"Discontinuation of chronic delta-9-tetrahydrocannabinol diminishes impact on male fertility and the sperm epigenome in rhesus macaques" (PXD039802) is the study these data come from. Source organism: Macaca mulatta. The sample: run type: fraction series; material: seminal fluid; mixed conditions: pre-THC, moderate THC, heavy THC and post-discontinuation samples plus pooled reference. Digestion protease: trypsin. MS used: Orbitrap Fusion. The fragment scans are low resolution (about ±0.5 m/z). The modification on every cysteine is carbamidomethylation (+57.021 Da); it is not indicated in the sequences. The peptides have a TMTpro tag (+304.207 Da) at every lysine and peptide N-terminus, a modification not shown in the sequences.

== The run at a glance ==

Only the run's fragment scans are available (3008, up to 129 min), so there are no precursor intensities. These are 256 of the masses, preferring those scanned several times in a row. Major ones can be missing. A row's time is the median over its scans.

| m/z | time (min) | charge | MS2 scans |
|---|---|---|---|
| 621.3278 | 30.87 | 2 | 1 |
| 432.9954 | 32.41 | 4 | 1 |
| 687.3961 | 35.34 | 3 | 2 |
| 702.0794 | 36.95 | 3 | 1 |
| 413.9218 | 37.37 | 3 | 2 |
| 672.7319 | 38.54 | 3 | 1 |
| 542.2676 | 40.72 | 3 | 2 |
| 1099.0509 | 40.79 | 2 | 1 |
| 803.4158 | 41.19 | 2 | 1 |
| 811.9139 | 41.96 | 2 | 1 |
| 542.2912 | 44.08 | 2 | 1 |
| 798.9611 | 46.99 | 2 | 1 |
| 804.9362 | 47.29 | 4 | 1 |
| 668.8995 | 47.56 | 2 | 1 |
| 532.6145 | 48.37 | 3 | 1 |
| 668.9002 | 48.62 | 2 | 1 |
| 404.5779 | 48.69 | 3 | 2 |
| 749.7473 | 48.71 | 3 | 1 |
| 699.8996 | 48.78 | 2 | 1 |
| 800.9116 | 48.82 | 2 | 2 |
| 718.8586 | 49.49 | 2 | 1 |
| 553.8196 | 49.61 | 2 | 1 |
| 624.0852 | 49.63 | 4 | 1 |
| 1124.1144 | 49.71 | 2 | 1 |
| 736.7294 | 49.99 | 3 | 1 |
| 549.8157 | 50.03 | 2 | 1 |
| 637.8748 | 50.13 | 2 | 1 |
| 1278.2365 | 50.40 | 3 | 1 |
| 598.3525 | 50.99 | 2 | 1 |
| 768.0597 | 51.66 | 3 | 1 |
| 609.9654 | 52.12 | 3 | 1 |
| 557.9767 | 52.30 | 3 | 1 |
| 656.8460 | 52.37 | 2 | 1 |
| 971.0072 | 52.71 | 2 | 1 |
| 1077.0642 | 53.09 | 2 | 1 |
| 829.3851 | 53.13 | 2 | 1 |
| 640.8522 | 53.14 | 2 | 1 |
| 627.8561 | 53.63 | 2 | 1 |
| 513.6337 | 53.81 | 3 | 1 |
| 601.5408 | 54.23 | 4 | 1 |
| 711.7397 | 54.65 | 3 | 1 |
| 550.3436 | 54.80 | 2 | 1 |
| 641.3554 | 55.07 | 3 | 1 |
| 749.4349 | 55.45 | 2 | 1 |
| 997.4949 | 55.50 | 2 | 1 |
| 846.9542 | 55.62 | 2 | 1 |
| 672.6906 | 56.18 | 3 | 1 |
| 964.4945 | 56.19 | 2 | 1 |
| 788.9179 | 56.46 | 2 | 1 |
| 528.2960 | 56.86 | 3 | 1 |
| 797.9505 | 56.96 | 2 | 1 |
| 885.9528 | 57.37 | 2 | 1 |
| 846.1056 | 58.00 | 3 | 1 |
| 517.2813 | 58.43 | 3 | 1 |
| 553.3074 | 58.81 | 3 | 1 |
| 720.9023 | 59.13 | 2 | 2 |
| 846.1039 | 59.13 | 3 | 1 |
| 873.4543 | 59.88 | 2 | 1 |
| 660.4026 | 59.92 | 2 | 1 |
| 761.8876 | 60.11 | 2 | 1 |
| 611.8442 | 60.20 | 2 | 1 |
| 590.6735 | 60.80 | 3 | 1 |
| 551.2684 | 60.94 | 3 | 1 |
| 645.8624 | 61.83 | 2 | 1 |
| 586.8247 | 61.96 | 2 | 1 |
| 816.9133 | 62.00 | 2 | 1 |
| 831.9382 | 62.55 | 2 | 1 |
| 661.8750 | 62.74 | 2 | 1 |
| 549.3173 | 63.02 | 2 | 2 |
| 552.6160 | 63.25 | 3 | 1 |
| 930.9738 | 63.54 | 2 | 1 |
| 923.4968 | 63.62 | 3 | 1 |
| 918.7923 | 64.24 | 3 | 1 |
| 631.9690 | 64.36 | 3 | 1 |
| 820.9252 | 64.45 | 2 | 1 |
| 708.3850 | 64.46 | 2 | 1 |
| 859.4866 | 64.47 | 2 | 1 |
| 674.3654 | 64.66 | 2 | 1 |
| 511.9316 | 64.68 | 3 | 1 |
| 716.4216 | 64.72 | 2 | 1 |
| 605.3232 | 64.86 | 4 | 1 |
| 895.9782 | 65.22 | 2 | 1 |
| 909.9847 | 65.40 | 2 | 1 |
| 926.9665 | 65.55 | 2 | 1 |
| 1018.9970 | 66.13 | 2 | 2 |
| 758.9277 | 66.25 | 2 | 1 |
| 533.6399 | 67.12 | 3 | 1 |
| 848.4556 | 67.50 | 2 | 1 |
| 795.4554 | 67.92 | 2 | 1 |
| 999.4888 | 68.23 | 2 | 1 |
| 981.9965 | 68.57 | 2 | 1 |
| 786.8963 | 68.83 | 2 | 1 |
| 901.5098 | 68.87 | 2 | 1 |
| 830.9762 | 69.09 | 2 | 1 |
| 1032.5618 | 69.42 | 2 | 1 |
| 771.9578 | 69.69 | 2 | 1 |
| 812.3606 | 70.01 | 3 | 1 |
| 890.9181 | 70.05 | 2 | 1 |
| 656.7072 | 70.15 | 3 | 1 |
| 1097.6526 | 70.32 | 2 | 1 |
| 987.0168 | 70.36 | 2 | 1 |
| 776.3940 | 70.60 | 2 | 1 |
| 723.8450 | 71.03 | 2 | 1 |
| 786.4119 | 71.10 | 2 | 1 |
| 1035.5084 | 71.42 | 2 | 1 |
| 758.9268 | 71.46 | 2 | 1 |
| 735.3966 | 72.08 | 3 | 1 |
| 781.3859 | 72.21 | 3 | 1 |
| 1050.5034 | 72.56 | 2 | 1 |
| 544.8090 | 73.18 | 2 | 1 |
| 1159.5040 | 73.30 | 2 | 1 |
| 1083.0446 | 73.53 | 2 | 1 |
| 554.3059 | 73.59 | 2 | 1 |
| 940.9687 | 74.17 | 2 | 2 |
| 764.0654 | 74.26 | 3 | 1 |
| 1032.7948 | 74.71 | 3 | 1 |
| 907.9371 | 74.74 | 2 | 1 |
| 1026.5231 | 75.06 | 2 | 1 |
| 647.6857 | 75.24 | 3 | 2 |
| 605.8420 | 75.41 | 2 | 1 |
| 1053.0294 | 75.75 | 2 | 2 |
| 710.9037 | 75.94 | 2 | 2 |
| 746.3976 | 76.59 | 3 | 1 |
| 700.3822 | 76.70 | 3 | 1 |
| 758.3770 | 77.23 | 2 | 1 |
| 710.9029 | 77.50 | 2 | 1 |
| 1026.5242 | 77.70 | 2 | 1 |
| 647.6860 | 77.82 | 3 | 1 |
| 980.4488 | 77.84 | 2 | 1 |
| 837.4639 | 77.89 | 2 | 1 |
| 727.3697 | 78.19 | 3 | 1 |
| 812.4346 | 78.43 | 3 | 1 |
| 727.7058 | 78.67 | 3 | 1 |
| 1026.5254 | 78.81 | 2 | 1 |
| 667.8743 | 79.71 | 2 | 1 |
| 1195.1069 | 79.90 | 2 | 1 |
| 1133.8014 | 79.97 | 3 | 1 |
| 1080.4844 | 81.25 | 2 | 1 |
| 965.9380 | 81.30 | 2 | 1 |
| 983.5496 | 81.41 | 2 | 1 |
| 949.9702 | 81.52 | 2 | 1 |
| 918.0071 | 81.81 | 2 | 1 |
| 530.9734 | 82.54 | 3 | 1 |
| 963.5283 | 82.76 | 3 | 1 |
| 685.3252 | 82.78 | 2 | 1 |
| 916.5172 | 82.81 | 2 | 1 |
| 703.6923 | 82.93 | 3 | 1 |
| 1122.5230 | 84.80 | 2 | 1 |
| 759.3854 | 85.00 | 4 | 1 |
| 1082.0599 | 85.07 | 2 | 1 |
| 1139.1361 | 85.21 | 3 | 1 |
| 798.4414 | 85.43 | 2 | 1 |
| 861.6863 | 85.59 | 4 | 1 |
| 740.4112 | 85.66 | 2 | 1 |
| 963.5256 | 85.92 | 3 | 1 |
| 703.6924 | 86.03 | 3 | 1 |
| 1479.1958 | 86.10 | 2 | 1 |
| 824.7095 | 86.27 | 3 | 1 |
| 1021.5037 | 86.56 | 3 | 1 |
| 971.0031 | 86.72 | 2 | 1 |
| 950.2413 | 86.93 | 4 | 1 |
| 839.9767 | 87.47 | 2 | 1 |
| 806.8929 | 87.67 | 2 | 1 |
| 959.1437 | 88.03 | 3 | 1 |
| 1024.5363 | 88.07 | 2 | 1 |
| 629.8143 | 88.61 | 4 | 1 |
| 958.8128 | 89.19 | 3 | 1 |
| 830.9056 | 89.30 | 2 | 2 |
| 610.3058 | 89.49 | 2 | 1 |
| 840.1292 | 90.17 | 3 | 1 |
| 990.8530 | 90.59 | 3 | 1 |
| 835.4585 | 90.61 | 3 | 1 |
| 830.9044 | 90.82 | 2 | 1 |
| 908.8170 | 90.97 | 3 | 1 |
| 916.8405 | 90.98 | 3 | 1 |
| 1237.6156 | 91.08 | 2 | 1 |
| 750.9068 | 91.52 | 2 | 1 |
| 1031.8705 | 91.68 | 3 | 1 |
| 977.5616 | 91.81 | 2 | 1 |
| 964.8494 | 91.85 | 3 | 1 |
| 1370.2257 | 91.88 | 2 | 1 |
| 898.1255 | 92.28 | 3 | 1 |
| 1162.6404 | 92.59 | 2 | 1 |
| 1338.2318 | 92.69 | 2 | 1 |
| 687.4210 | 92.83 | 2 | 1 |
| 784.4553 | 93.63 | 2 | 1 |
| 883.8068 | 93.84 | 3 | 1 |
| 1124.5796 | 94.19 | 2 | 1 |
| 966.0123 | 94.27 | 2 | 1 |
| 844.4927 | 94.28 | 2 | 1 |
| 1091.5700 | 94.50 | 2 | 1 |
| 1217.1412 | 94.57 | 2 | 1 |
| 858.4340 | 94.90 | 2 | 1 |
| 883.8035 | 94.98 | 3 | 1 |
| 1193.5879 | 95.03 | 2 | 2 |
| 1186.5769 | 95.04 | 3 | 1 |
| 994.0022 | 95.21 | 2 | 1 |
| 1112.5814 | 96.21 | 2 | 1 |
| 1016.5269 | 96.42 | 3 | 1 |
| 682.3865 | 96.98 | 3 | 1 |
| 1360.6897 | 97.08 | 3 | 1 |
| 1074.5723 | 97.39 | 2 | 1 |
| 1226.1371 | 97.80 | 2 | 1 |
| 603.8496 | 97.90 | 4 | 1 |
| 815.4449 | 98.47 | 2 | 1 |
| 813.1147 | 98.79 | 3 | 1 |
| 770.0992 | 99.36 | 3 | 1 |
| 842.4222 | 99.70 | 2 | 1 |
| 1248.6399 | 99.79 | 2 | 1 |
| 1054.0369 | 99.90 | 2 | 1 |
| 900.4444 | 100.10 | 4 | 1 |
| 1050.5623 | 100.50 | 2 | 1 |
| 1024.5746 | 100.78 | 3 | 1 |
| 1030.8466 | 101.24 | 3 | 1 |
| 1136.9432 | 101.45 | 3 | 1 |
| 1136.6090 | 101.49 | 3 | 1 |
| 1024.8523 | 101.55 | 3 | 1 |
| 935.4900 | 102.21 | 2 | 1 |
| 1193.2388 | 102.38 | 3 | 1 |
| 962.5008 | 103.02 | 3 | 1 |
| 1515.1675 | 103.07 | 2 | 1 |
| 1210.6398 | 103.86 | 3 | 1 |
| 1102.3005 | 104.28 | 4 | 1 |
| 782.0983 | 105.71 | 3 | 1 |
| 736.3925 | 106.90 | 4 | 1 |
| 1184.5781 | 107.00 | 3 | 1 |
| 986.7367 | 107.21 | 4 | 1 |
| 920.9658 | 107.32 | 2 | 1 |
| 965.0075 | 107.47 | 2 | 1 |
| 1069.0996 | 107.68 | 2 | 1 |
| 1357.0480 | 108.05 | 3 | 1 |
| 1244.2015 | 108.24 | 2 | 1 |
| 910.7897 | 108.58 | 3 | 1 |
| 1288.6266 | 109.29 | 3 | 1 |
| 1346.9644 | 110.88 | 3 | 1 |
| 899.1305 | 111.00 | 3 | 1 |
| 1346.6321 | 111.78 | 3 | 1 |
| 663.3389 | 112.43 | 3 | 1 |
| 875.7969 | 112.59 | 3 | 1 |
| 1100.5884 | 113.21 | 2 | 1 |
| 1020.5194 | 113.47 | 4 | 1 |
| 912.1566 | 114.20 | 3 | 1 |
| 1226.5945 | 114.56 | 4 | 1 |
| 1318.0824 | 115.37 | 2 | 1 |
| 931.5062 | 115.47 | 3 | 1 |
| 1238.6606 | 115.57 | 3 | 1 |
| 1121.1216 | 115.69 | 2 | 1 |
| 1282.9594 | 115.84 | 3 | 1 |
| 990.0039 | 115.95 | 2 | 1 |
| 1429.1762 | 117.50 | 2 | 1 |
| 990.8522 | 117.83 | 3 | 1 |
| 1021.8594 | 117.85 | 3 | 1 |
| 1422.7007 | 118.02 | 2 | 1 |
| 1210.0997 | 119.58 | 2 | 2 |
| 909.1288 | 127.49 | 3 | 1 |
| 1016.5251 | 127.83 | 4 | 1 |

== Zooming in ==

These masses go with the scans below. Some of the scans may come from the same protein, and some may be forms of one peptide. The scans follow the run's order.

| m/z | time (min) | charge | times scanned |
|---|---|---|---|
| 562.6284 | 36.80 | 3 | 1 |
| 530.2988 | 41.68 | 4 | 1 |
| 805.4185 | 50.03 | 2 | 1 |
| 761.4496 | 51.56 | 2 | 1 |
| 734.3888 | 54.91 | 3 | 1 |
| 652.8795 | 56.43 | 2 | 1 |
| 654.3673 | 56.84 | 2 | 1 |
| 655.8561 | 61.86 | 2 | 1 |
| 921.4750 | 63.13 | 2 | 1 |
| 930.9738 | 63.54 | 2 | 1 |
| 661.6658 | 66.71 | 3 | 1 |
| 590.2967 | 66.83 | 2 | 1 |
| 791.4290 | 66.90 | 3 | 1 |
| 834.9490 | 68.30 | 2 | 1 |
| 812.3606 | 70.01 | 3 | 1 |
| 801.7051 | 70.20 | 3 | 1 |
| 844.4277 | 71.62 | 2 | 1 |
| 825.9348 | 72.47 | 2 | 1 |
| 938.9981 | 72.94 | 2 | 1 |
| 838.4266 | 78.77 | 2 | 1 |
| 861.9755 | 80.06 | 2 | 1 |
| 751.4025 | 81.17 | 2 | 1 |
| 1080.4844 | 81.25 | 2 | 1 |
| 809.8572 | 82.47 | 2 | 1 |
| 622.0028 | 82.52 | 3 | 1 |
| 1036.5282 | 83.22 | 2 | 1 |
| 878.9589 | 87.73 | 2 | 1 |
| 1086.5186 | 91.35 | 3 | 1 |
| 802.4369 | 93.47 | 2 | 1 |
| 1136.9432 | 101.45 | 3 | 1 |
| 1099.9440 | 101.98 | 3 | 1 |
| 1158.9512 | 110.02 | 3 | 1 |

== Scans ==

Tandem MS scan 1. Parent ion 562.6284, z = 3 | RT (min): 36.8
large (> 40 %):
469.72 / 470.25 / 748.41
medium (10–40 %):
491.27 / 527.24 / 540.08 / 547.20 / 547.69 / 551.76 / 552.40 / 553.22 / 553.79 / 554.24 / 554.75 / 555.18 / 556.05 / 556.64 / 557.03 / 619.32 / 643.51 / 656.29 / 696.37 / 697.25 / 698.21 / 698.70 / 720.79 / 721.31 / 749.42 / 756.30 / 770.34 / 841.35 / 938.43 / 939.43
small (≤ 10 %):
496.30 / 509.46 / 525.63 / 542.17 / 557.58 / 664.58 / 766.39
Match: SVQEPANCHLAR [very strong]
Peak assignments:
- 469.72: y8^2
- 491.27: b2
- 496.30: y4
- 556.64: precursor-18^3
- 619.32: b3
- 656.29: y5
- 664.58: b9^2
- 721.31: b10^2
- 748.41: b4
- 749.42: b4 iso1
- 756.30: b11^2
- 770.34: y6
- 841.35: y7
- 938.43: y8
- 939.43: y8 iso1

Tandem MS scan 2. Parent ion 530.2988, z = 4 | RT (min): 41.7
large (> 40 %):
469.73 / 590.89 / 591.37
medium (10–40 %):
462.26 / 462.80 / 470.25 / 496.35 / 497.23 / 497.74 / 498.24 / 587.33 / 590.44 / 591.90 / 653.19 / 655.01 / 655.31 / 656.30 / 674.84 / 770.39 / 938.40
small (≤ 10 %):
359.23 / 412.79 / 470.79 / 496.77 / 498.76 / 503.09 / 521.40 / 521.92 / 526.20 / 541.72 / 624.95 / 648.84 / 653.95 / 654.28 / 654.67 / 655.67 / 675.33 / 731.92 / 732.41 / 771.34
Relative to scan 1, the neutral mass is about 432.30 Da heavier. Recurring here: that scan's y4, y6, y8 and y8^2.
Match: KSVQEPANCHLAR [very strong]
Peak assignments:
- 359.23: y3
- 462.26: b3^2
- 469.73: y8^2
- 496.35: y4
- 590.89: b5^2
- 648.84: b12^3
- 674.84: b7^2
- 731.92: b8^2
- 770.39: y6
- 771.34: y6 iso1
- 938.40: y8

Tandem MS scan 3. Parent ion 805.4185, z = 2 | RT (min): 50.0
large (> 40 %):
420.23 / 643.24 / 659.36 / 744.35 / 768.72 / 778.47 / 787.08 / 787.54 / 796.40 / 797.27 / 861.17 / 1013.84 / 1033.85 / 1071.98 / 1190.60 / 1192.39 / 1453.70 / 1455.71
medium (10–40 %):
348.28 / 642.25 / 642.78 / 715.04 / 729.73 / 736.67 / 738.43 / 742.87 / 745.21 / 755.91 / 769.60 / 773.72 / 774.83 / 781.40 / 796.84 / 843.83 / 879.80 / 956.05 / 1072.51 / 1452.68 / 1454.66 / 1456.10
Match: IQLQCQDGSTR [strong]
Peak assignments:
- 420.23: y4
- 642.25: b3-17
- 659.36: b3
- 787.54: b4
- 796.40: precursor-18^2
- 1190.60: b7
- 1192.39: y10

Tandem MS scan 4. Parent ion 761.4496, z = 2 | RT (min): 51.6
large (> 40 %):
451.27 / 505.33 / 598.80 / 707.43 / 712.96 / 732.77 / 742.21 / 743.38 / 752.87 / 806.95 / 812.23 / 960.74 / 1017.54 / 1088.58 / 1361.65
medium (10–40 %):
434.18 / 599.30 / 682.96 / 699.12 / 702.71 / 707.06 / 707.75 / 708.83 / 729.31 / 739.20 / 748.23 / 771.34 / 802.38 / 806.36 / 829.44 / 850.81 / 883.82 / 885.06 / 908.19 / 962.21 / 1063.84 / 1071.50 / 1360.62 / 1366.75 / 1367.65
Match: EAPNLQNK [very strong]
Peak assignments:
- 434.18: b1
- 451.27: y1
- 505.33: b2
- 806.36: y4
- 829.44: b5
- 1017.54: y6
- 1071.50: b7
- 1088.58: y7

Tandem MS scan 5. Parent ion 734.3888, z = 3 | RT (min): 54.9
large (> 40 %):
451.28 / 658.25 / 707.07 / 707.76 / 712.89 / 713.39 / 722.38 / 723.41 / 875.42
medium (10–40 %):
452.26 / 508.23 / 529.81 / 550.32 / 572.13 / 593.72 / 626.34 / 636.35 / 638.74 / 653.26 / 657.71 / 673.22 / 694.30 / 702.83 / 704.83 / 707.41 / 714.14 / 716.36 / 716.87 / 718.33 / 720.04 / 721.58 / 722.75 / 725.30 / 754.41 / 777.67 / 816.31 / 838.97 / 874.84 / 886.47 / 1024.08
Match: M(ox)IELHNQEYSQGK [very strong]
Peak assignments:
- 451.28: y1
- 508.23: y2 or y6^2
- 529.81: b6^2
- 572.13: y7^2
- 593.72: b7^2
- 636.35: y3
- 658.25: b8^2
- 694.30: b3
- 723.41: y4
- 754.41: y10^2
- 875.42: y12^2
- 886.47: y5

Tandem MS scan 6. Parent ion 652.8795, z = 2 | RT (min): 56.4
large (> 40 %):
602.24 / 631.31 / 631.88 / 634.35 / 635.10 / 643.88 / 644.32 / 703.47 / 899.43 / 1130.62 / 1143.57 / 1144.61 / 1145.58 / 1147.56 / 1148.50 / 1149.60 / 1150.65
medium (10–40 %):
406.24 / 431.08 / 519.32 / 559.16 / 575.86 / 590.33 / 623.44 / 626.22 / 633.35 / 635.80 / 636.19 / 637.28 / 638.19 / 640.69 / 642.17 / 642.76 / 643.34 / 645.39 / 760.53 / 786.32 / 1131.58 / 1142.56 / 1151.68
Match: TIALGPSADR [very strong]
Peak assignments:
- 406.24: b1
- 431.08: y4-17
- 519.32: b2
- 590.33: b3
- 602.24: y6
- 643.88: precursor-18^2
- 703.47: b4
- 760.53: b5
- 786.32: y8
- 899.43: y9
- 1130.62: b9
- 1131.58: b9 iso1

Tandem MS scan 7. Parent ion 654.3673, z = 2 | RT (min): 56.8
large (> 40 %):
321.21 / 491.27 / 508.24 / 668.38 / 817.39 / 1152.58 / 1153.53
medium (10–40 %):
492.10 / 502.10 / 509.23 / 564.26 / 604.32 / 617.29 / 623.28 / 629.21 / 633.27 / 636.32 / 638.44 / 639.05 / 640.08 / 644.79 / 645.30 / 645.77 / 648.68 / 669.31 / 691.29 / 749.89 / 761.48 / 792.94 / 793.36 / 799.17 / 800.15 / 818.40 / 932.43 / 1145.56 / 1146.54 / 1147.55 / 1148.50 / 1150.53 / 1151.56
Match: ADLSGIASGGR [strong]
Peak assignments:
- 491.27: b2
- 492.10: b2 iso1
- 604.32: b3
- 617.29: y7
- 645.30: precursor-18^2
- 691.29: b4
- 817.39: y9
- 818.40: y9 iso1
- 932.43: y10 or b7

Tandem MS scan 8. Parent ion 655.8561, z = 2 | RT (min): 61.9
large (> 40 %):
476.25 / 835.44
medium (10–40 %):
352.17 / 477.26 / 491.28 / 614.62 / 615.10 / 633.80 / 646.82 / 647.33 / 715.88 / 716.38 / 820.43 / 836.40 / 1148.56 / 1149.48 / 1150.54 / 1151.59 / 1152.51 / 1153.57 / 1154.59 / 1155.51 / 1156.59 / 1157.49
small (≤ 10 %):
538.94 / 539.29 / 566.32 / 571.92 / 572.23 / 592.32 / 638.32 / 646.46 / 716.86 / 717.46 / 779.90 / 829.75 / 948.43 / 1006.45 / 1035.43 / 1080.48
Match: WTQDLSTR [very strong]
Peak assignments:
- 476.25: y4
- 477.26: y4 iso1
- 491.28: b1
- 592.32: b2
- 646.82: precursor-18^2
- 820.43: y7
- 835.44: b4
- 836.40: b4 iso1
- 948.43: b5
- 1035.43: b6

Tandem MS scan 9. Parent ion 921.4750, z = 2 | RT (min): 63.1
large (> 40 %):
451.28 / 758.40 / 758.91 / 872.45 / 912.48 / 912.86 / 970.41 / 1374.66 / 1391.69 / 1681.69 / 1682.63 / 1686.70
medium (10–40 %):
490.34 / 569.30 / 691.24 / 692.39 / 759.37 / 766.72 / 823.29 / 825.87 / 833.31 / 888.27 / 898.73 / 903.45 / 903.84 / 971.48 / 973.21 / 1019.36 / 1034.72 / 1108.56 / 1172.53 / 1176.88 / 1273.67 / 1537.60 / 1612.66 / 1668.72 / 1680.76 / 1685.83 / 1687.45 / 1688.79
Match: YTTSDFQEDK [very strong]
Peak assignments:
- 451.28: y1
- 569.30: b2
- 823.29: y4
- 872.45: b5
- 912.48: precursor-18^2
- 970.41: y5
- 971.48: y5 iso1
- 1019.36: b6
- 1172.53: y7
- 1273.67: y8
- 1374.66: y9
- 1391.69: b9

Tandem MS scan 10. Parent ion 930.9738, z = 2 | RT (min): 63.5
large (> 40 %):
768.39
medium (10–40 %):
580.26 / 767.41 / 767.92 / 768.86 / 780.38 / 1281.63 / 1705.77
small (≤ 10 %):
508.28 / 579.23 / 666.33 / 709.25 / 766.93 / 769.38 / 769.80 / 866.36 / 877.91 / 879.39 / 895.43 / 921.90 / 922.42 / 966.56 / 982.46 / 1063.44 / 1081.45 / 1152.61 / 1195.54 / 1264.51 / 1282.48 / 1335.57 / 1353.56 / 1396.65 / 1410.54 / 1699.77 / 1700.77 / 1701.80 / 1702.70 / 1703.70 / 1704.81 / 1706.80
Match: CDEWSVNSAGK [very strong]
Peak assignments:
- 508.28: y2
- 579.23: y3
- 580.26: b2
- 666.33: y4
- 709.25: b3
- 780.38: y5
- 879.39: y6
- 895.43: b4
- 921.90: precursor-18^2
- 966.56: y7
- 982.46: b5
- 1063.44: b6-18
- 1081.45: b6
- 1152.61: y8
- 1195.54: b7
- 1281.63: y9
- 1282.48: b8
- 1335.57: b9-18
- 1353.56: b9
- 1396.65: y10
- 1410.54: b10

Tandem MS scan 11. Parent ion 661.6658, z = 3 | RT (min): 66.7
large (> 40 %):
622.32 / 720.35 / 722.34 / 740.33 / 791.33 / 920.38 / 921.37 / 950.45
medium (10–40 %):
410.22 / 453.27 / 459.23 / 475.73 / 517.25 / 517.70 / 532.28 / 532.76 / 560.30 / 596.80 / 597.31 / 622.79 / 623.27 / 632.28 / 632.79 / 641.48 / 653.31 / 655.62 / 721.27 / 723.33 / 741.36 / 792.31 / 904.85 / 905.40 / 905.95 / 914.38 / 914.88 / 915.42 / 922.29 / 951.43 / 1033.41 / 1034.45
Match: CSTSPLLEACTFHR [very strong]
Peak assignments:
- 459.23: y3
- 517.25: y8^2
- 532.28: b7^2
- 560.30: y4
- 596.80: b8^2
- 622.32: y10^2
- 632.28: b9^2
- 653.31: b3
- 655.62: precursor-18^3
- 720.35: y5
- 721.27: y5 iso1
- 722.34: b4-18
- 723.33: b4-18 iso1
- 740.33: b4
- 741.36: b4 iso1
- 791.33: y6
- 792.31: y6 iso1
- 905.40: b13^2
- 920.38: y7
- 921.37: y7 iso1
- 950.45: b6
- 951.43: b6 iso1
- 1033.41: y8
- 1034.45: y8 iso1

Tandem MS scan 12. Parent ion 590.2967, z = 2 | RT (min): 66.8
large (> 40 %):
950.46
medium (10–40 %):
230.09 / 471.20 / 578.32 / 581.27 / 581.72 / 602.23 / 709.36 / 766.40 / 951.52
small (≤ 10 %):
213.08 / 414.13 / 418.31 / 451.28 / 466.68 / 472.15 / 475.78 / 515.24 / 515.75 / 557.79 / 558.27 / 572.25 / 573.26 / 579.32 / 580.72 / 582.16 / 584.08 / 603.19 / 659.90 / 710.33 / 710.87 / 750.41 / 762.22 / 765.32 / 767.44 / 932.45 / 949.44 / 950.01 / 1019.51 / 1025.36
Match: LCMGPSPN [very strong]
Peak assignments:
- 230.09: y2
- 414.13: y4
- 418.31: b1
- 471.20: y5
- 472.15: y5 iso1
- 578.32: b2
- 579.32: b2 iso1
- 581.27: precursor-18^2
- 602.23: y6
- 603.19: y6 iso1
- 709.36: b3
- 710.33: b3 iso1
- 762.22: y7
- 766.40: b4
- 767.44: b4 iso1
- 932.45: b6-18
- 950.46: b6
- 951.52: b6 iso1

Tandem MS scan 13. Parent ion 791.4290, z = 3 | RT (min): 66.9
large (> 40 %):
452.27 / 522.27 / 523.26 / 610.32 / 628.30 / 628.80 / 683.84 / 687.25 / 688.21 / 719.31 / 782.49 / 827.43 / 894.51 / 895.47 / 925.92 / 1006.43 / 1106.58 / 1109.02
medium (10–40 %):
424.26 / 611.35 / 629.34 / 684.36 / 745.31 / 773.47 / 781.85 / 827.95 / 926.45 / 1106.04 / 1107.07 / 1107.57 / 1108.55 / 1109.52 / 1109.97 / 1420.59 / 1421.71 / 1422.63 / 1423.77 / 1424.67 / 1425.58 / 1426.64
Match: EIGDTNKPGNTDFSIR [weak]
Peak assignments:
- 522.27: y4
- 683.84: b7^2
- 719.31: b4
- 827.43: y12^2
- 925.92: b12^2
- 1006.43: y9

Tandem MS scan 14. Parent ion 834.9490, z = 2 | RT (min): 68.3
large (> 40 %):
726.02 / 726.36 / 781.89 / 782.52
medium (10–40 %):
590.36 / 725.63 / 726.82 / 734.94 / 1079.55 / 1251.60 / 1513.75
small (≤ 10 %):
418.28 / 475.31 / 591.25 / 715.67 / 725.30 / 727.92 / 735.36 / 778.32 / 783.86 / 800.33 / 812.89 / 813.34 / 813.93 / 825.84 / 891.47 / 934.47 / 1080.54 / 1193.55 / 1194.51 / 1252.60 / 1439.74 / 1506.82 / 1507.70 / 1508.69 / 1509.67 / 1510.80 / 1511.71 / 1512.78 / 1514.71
Match: LGDGMGVSTVTATR [moderate]
Peak assignments:
- 418.28: b1
- 475.31: b2
- 590.36: b3
- 591.25: b3 iso1
- 735.36: y7
- 778.32: b5
- 825.84: precursor-18^2
- 891.47: y9
- 934.47: b7
- 1079.55: y11
- 1080.54: y11 iso1
- 1193.55: a10
- 1251.60: y13
- 1252.60: y13 iso1

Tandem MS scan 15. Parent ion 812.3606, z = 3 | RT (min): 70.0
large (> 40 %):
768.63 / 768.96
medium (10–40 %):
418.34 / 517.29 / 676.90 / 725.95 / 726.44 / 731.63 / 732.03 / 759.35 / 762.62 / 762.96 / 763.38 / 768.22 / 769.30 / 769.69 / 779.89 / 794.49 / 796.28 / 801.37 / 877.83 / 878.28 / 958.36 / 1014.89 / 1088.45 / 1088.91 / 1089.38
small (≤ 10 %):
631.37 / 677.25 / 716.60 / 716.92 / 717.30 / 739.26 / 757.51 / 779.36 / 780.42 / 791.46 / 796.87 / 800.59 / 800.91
Match: TYVHTCCNHNYCNFQL [strong]
Peak assignments:
- 726.44: b14^3
- 739.26: b9^2
- 768.63: b15^3
- 796.28: b10^2
- 877.83: b11^2
- 958.36: y7
- 1014.89: b13^2
- 1088.45: b14^2

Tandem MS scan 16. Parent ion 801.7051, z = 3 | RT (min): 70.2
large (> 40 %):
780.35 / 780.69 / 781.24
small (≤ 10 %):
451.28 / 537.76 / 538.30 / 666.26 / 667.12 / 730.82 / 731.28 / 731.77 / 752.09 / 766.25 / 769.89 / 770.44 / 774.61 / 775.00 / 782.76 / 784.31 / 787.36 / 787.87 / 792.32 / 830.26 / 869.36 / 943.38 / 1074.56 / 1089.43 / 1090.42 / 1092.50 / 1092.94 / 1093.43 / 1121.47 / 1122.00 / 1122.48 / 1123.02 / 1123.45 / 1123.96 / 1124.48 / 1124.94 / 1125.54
Match: SREPWNPCELYQGM(ox)CR [strong]
Peak assignments:
- 730.82: b9^2
- 787.36: b10^2
- 830.26: y6
- 943.38: y7
- 1074.56: b6

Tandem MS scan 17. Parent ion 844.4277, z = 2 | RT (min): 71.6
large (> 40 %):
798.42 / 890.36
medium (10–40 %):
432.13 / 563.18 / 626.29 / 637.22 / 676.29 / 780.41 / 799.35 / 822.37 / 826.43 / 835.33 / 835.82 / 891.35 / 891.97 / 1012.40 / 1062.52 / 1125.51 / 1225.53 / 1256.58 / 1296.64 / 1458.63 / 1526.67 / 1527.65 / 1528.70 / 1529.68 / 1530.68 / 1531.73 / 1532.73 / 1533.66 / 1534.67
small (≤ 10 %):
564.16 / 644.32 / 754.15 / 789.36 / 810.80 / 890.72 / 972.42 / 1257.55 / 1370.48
Match: SAYGDTIIMPCR [very strong]
Peak assignments:
- 432.13: y3
- 563.18: y4
- 564.16: y4 iso1
- 626.29: b3
- 676.29: y5
- 780.41: b5-18
- 789.36: y6
- 798.42: b5
- 799.35: b5 iso1
- 835.33: precursor-18^2
- 890.36: y7
- 1012.40: b7
- 1062.52: y9
- 1125.51: b8
- 1225.53: y10
- 1256.58: b9
- 1257.55: b9 iso1
- 1296.64: y11

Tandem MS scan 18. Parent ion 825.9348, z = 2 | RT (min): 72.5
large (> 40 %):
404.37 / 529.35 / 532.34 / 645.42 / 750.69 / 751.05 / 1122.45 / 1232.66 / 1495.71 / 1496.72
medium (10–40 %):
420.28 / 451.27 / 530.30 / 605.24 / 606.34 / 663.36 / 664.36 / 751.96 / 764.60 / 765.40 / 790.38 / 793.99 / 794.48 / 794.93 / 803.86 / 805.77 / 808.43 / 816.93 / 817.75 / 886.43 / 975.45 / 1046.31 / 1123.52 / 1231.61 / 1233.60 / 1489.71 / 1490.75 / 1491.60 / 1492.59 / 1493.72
Match: DGQCPLFPVTGR [strong]
Peak assignments:
- 420.28: b1
- 529.35: y5
- 530.30: y5 iso1
- 605.24: b3
- 765.40: b4
- 816.93: precursor-18^2
- 886.43: y8
- 975.45: b6
- 1122.45: b7
- 1123.52: b7 iso1
- 1231.61: y11

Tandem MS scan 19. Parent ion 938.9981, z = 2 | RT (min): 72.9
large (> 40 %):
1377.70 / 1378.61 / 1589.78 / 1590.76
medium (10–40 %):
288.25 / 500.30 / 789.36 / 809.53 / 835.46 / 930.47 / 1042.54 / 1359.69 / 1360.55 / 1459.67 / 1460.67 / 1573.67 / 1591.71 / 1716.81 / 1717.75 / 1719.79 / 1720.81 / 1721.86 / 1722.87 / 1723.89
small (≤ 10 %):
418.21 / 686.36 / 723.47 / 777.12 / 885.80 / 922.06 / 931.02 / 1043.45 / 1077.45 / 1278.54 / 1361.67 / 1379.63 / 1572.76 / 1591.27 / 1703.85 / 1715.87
Match: LGCSLNQNSVPDIR [very strong]
Peak assignments:
- 288.25: y2
- 418.21: b1
- 500.30: y4
- 686.36: y6
- 835.46: b5
- 1042.54: y9
- 1043.45: y9 iso1
- 1077.45: b7
- 1278.54: b9
- 1359.69: b10-18
- 1360.55: b10-18 iso1
- 1377.70: b10
- 1378.61: b10 iso1
- 1459.67: y13
- 1460.67: y13 iso1
- 1572.76: b12-17
- 1589.78: b12
- 1590.76: b12 iso1

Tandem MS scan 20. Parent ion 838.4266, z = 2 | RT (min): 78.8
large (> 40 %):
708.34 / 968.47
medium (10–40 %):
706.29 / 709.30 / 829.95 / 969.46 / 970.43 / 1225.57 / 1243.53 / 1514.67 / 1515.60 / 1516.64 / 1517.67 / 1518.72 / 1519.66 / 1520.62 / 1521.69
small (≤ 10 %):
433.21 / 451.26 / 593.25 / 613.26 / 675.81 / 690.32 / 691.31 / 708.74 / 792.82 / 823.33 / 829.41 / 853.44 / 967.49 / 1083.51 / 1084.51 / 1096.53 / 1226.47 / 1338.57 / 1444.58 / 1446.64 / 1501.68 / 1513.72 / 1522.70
Match: QCIFDQELYR [very strong]
Peak assignments:
- 451.26: y3
- 593.25: b2
- 690.32: y5-18
- 691.31: y5-17
- 706.29: b3
- 708.34: y5
- 823.33: y6
- 829.41: precursor-18^2
- 853.44: b4
- 968.47: b5
- 969.46: b5 iso1
- 970.43: y7
- 1083.51: y8
- 1084.51: y8 iso1
- 1096.53: b6
- 1225.57: b7
- 1243.53: y9
- 1338.57: b8
- 1501.68: b9

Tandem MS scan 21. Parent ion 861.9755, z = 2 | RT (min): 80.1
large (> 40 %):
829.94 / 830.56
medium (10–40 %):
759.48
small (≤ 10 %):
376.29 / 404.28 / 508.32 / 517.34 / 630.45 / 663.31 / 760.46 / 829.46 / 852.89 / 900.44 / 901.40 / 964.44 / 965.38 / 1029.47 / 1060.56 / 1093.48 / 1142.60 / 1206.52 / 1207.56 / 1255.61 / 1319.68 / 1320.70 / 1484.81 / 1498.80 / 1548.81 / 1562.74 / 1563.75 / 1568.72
Match: VIIEPGM(ox)PLYDR [very strong]
Peak assignments:
- 376.29: a1
- 404.28: b1
- 517.34: b2
- 630.45: b3
- 663.31: y5
- 759.48: b4
- 760.46: b4 iso1
- 964.44: y8
- 965.38: y8 iso1
- 1060.56: b7
- 1093.48: y9
- 1206.52: y10
- 1207.56: y10 iso1
- 1319.68: y11
- 1320.70: y11 iso1
- 1548.81: b11

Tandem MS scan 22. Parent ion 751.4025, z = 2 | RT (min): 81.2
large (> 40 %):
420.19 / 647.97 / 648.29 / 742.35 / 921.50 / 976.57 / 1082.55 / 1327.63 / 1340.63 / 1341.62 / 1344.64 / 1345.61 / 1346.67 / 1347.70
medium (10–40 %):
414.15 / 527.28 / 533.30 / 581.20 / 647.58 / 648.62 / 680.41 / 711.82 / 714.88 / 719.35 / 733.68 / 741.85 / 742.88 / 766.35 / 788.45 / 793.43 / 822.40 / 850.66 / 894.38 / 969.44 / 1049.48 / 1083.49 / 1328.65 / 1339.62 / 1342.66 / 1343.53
Match: DLFLQGAYDR [very strong]
Peak assignments:
- 420.19: b1
- 533.30: b2
- 581.20: y5
- 680.41: b3
- 742.35: precursor-18^2
- 793.43: b4
- 822.40: y7
- 921.50: b5
- 969.44: y8
- 1049.48: b7
- 1082.55: y9
- 1083.49: y9 iso1
- 1327.63: b9
- 1328.65: b9 iso1

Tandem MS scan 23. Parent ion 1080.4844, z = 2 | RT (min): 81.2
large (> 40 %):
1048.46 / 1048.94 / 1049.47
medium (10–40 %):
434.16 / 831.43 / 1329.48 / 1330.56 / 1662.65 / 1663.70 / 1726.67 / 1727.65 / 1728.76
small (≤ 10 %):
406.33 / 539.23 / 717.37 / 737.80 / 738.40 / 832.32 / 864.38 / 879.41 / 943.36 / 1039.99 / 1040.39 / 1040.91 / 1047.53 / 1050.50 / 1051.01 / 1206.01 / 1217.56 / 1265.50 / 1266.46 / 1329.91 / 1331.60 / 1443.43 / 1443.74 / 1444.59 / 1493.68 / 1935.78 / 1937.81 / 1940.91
Match: EPWNPCELYQGM(ox)CR [very strong]
Peak assignments:
- 406.33: a1
- 434.16: b1
- 539.23: y4
- 717.37: b3
- 831.43: b4
- 832.32: b4 iso1
- 943.36: y7
- 1217.56: b7
- 1329.48: y10
- 1443.43: y11
- 1493.68: b9
- 1726.67: y13
- 1727.65: y13 iso1

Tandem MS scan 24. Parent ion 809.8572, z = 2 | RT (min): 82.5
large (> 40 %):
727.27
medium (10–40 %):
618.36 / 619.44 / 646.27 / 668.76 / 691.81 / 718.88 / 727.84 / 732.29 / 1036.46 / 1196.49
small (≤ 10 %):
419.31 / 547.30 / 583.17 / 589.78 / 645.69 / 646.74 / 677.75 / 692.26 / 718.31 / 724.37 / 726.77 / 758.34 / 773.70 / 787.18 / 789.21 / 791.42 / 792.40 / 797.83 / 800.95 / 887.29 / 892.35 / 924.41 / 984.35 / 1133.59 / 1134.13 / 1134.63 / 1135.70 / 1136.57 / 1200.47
Match: NQGQCGSCWAF [very strong]
Peak assignments:
- 419.31: b1
- 547.30: b2
- 583.17: y4
- 727.27: y6
- 732.29: b4
- 800.95: precursor-18^2
- 887.29: y7
- 892.35: b5
- 1036.46: b7
- 1196.49: b8
- 1200.47: y10

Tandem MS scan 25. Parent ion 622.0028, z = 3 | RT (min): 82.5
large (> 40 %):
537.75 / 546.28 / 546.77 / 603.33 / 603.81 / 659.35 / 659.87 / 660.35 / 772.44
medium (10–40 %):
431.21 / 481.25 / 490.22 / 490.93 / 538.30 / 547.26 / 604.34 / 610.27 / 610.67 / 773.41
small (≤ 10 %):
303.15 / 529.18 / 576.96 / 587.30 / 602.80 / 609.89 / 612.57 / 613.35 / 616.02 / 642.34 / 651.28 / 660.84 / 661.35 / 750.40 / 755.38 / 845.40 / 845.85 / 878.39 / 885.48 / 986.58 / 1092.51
Match: ADCVQTLLLDQQR [very strong]
Peak assignments:
- 303.15: y2
- 431.21: y3
- 481.25: b6-18^2
- 490.22: b6^2
- 529.18: y4-17
- 537.75: b7-18^2
- 546.28: y4
- 546.77: b7^2
- 603.33: b8^2
- 616.02: precursor-18^3
- 642.34: y5-17
- 651.28: b3
- 659.35: y5
- 659.87: b9^2
- 750.40: b4
- 755.38: y6-17
- 772.44: y6
- 773.41: y6 iso1
- 845.40: b12^2
- 878.39: b5
- 885.48: y7
- 986.58: y8
- 1092.51: b7

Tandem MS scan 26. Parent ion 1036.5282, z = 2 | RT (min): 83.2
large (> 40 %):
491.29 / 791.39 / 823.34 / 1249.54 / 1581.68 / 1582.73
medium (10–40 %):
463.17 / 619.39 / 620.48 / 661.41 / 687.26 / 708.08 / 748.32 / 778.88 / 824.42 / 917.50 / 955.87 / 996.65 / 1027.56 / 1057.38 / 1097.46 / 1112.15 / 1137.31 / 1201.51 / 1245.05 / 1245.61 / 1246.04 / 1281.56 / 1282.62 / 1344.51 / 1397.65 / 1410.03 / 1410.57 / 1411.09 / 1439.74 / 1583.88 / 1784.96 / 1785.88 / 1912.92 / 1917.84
Match: WPSPSSTAMPPPEDLR [strong]
Peak assignments:
- 463.17: a1
- 491.29: b1
- 791.39: y15^2
- 823.34: y7
- 824.42: y7 iso1
- 1027.56: precursor-18^2
- 1249.54: b9
- 1282.62: y12-18
- 1397.65: y13
- 1581.68: y15
- 1582.73: y15 iso1

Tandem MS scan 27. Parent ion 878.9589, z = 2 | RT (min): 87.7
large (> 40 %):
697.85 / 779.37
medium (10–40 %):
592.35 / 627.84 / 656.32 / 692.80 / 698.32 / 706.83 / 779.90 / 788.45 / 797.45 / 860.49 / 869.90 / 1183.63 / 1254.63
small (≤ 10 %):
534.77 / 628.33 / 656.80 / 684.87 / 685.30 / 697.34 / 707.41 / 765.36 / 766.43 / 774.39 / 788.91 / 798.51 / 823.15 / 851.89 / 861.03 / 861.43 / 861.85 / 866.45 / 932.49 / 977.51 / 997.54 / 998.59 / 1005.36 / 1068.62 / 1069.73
Match: IHEISLADAGTYY [very strong]
Peak assignments:
- 534.77: b7^2
- 592.35: b8^2
- 627.84: b9^2
- 656.32: a3 or b10^2
- 706.83: b11^2
- 779.37: b4-18
- 788.45: b12^2
- 797.45: b4
- 798.51: b4 iso1
- 866.45: b5-18
- 869.90: precursor-18^2
- 997.54: b6
- 1068.62: b7
- 1069.73: b7 iso1
- 1183.63: b8
- 1254.63: b9

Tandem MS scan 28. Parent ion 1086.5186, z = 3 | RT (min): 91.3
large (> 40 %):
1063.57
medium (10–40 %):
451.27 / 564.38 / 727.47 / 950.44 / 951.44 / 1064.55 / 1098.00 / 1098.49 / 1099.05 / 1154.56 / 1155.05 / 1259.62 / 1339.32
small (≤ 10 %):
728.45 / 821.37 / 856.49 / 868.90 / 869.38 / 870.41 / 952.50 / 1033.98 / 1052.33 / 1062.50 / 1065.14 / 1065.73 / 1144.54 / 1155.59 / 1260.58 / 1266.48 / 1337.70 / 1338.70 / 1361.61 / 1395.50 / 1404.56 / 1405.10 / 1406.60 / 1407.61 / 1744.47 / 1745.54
Match: LACTAELPNSCNTDFDCQEYLK [very strong]
Peak assignments:
- 451.27: y1
- 564.38: y2
- 727.47: y3
- 728.45: y3 iso1
- 821.37: b5
- 856.49: y4
- 950.44: b6
- 951.44: b6 iso1
- 1063.57: b7
- 1064.55: b7 iso1
- 1098.00: y15^2
- 1144.54: y6
- 1154.56: y16^2
- 1259.62: y7
- 1260.58: y7 iso1
- 1266.48: b19^2
- 1338.70: b20-18^2
- 1361.61: b10
- 1404.56: b21^2
- 1406.60: y8
- 1407.61: y8 iso1

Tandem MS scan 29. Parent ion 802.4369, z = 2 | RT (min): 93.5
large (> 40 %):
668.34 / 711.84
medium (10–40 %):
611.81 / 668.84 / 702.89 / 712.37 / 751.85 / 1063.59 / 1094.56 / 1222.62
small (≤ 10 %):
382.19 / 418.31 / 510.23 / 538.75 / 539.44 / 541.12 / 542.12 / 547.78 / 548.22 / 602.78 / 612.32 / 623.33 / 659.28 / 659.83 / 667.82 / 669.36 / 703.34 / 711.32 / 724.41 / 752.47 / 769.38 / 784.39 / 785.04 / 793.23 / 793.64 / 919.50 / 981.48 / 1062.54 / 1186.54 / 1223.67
Match: IYQGNTLQISY [strong]
Peak assignments:
- 382.19: y3
- 418.31: b1
- 510.23: y4
- 623.33: y5
- 724.41: y6
- 981.48: b6
- 1094.56: b7
- 1186.54: y10
- 1222.62: b8
- 1223.67: b8 iso1

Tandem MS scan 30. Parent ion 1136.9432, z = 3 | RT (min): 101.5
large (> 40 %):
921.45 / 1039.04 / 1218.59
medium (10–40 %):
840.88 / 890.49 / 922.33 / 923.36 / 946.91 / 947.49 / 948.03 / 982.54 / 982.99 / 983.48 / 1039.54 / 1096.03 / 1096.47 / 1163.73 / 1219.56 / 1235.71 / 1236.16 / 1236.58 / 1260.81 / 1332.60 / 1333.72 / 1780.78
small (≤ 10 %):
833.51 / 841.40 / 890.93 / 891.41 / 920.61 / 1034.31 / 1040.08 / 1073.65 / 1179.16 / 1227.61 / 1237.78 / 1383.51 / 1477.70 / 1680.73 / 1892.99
Match: SQVTLNNNGYDGIVIAINPSIPEDEK [strong]
Peak assignments:
- 833.51: b5
- 840.88: b13^2
- 890.49: b14^2
- 921.45: y5
- 922.33: y5 iso1
- 946.91: b15^2
- 947.49: b6
- 982.54: b16^2
- 1039.04: b17^2
- 1096.47: b18^2
- 1179.16: b20-18^2
- 1218.59: y8
- 1219.56: y8 iso1
- 1235.71: b21-18^2
- 1332.60: y9
- 1333.72: y9 iso1
- 1680.73: b13
- 1892.99: b15

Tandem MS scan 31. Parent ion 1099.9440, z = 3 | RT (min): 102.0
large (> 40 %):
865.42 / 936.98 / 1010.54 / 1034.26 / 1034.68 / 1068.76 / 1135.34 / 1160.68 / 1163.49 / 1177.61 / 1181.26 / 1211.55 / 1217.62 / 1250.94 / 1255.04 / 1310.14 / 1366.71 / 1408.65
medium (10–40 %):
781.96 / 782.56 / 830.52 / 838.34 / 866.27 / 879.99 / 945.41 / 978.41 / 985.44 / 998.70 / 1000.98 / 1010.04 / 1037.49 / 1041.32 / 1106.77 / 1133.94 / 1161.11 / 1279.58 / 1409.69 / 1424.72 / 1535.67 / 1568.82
Match: GVQIQAHPSQLVLTLEGEDIGELDK [strong]
Peak assignments:
- 781.96: b12^2
- 830.52: b5
- 838.34: b13^2
- 865.42: y5
- 866.27: y5 iso1
- 879.99: b14-18^2
- 945.41: b15^2
- 978.41: y6
- 1010.04: b16^2
- 1160.68: b19^2
- 1217.62: b20^2
- 1279.58: y9
- 1310.14: b22^2
- 1366.71: b23^2
- 1408.65: y10
- 1409.69: y10 iso1
- 1424.72: b24^2

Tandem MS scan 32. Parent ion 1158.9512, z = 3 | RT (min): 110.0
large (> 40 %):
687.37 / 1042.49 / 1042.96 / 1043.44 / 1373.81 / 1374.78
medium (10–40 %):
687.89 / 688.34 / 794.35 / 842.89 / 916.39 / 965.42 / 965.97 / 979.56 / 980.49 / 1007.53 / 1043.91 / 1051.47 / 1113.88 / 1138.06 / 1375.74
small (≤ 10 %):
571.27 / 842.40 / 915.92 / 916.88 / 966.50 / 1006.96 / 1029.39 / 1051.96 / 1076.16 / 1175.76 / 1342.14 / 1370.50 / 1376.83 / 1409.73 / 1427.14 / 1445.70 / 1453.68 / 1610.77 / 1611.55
Match: ATEEYQSGQGTQVFVTAPPSLPVVIGPLER [weak]
Peak assignments:
- 571.27: y5
- 687.37: y13^2
- 842.40: b13^2
- 915.92: b14^2
- 965.97: b15^2
- 979.56: y9
- 1006.96: b16-18^2
- 1042.49: b17-18^2
- 1051.47: b17^2 or y20-18^2
- 1373.81: y13

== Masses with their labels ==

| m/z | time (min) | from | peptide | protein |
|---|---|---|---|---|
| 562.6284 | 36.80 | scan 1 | SVQEPANCHLAR | Serotransferrin (F7DHR8) |
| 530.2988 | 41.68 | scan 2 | KSVQEPANCHLAR | Serotransferrin (F7DHR8) |
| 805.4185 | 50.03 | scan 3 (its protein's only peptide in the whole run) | IQLQCQDGSTR | SOSTDC1 (rests on one peptide) |
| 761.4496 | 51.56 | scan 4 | EAPNLQNK | VWFA domain-containing protein (F6Q2F7) |
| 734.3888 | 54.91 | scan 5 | M(ox)IELHNQEYSQGK | CTSL |
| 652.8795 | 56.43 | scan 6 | TIALGPSADR | VWFA domain-containing protein (F6Q2F7) |
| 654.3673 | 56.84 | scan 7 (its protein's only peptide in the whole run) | ADLSGIASGGR | SERPINB7 (rests on one peptide) |
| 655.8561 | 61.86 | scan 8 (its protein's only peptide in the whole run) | WTQDLSTR | GUSB (rests on one peptide) |
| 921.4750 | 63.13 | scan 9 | YTTSDFQEDK | VWFA domain-containing protein (F6Q2F7) |
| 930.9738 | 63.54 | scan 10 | CDEWSVNSAGK | Serotransferrin (F7DHR8) |
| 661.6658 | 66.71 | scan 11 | CSTSPLLEACTFHR | Serotransferrin (F7DHR8) |
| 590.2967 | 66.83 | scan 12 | LCMGPSPN | Serotransferrin (F7DHR8) |
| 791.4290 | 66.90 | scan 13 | EIGDTNKPGNTDFSIR (uncertain) | Ig-like domain-containing protein (A0A5F8A179), if the peptide is right |
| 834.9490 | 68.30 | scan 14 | LGDGMGVSTVTATR (uncertain) | ALPL, if the peptide is right |
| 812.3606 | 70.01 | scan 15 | TYVHTCCNHNYCNFQL | PATE3 |
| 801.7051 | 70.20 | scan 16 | SREPWNPCELYQGM(ox)CR | DEFB116 |
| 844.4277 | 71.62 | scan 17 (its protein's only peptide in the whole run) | SAYGDTIIMPCR | ALCAM (rests on one peptide) |
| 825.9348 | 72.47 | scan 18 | DGQCPLFPVTGR | Putative protease inhibitor WAP8 (F7HTE2) |
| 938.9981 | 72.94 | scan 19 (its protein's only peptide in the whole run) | LGCSLNQNSVPDIR | DAG1 (rests on one peptide) |
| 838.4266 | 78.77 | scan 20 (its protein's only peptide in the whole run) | QCIFDQELYR | LAMC2 (rests on one peptide) |
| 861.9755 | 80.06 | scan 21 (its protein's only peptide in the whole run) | VIIEPGM(ox)PLYDR | a variant or close relative of RNASE9 (rests on one peptide) |
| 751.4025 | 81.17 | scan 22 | DLFLQGAYDR | DPP7 |
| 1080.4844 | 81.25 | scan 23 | EPWNPCELYQGM(ox)CR | DEFB116 |
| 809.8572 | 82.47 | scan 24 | NQGQCGSCWAF | CTSL |
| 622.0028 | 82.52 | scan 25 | ADCVQTLLLDQQR | Serotransferrin (F7DHR8) |
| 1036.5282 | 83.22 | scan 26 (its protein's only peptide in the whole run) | WPSPSSTAMPPPEDLR | C1H1orf56 (rests on one peptide) |
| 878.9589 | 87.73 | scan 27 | IHEISLADAGTYY | Ig-like domain-containing protein (A0A5F8A179) |
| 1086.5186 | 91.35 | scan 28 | LACTAELPNSCNTDFDCQEYLK | Putative protease inhibitor WAP8 (F7HTE2) |
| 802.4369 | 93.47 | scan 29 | IYQGNTLQISY | PATE3 |
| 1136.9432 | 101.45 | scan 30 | SQVTLNNNGYDGIVIAINPSIPEDEK | VWFA domain-containing protein (F6Q2F7) |
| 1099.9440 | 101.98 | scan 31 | GVQIQAHPSQLVLTLEGEDIGELDK | CLSTN1 |
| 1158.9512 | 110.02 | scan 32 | ATEEYQSGQGTQVFVTAPPSLPVVIGPLER (uncertain) | Ig-like domain-containing protein (A0A5F8A179), if the peptide is right |

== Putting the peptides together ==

- Scans 1, 2, 10, 11, 12 and 25: 6 peptides of Serotransferrin (TF, F7DHR8). These scans cover residues 374-384, 516-523, 588-600, 613-625 and 684-697 of its 698 residues.
- Scans 4, 6, 9 and 30: 4 peptides of VWFA domain-containing protein (LOC715292, F6Q2F7). These scans cover residues 63-88, 300-307, 479-488 and 582-591 of its 944 residues.
- Scans 5 and 24: 2 peptides of Cathepsin L (CTSL, F6VSF4). These scans cover residues 58-70 and 131-141 of its 333 residues.
- Scans 15 and 29: 2 peptides of Prostate and testis expressed 3 (PATE3, A0A5F8A9N5). These scans cover residues 55-65 and 83-98 of its 98 residues.
- Scans 16 and 23: 2 peptides of Beta-defensin (DEFB116, F7CK84). These scans cover residues 33-48 of its 102 residues.
- Scans 18 and 28: 2 peptides of Putative protease inhibitor WAP8 (EGK_02358, F7HTE2). These scans cover residues 55-76 and 150-161 of its 243 residues.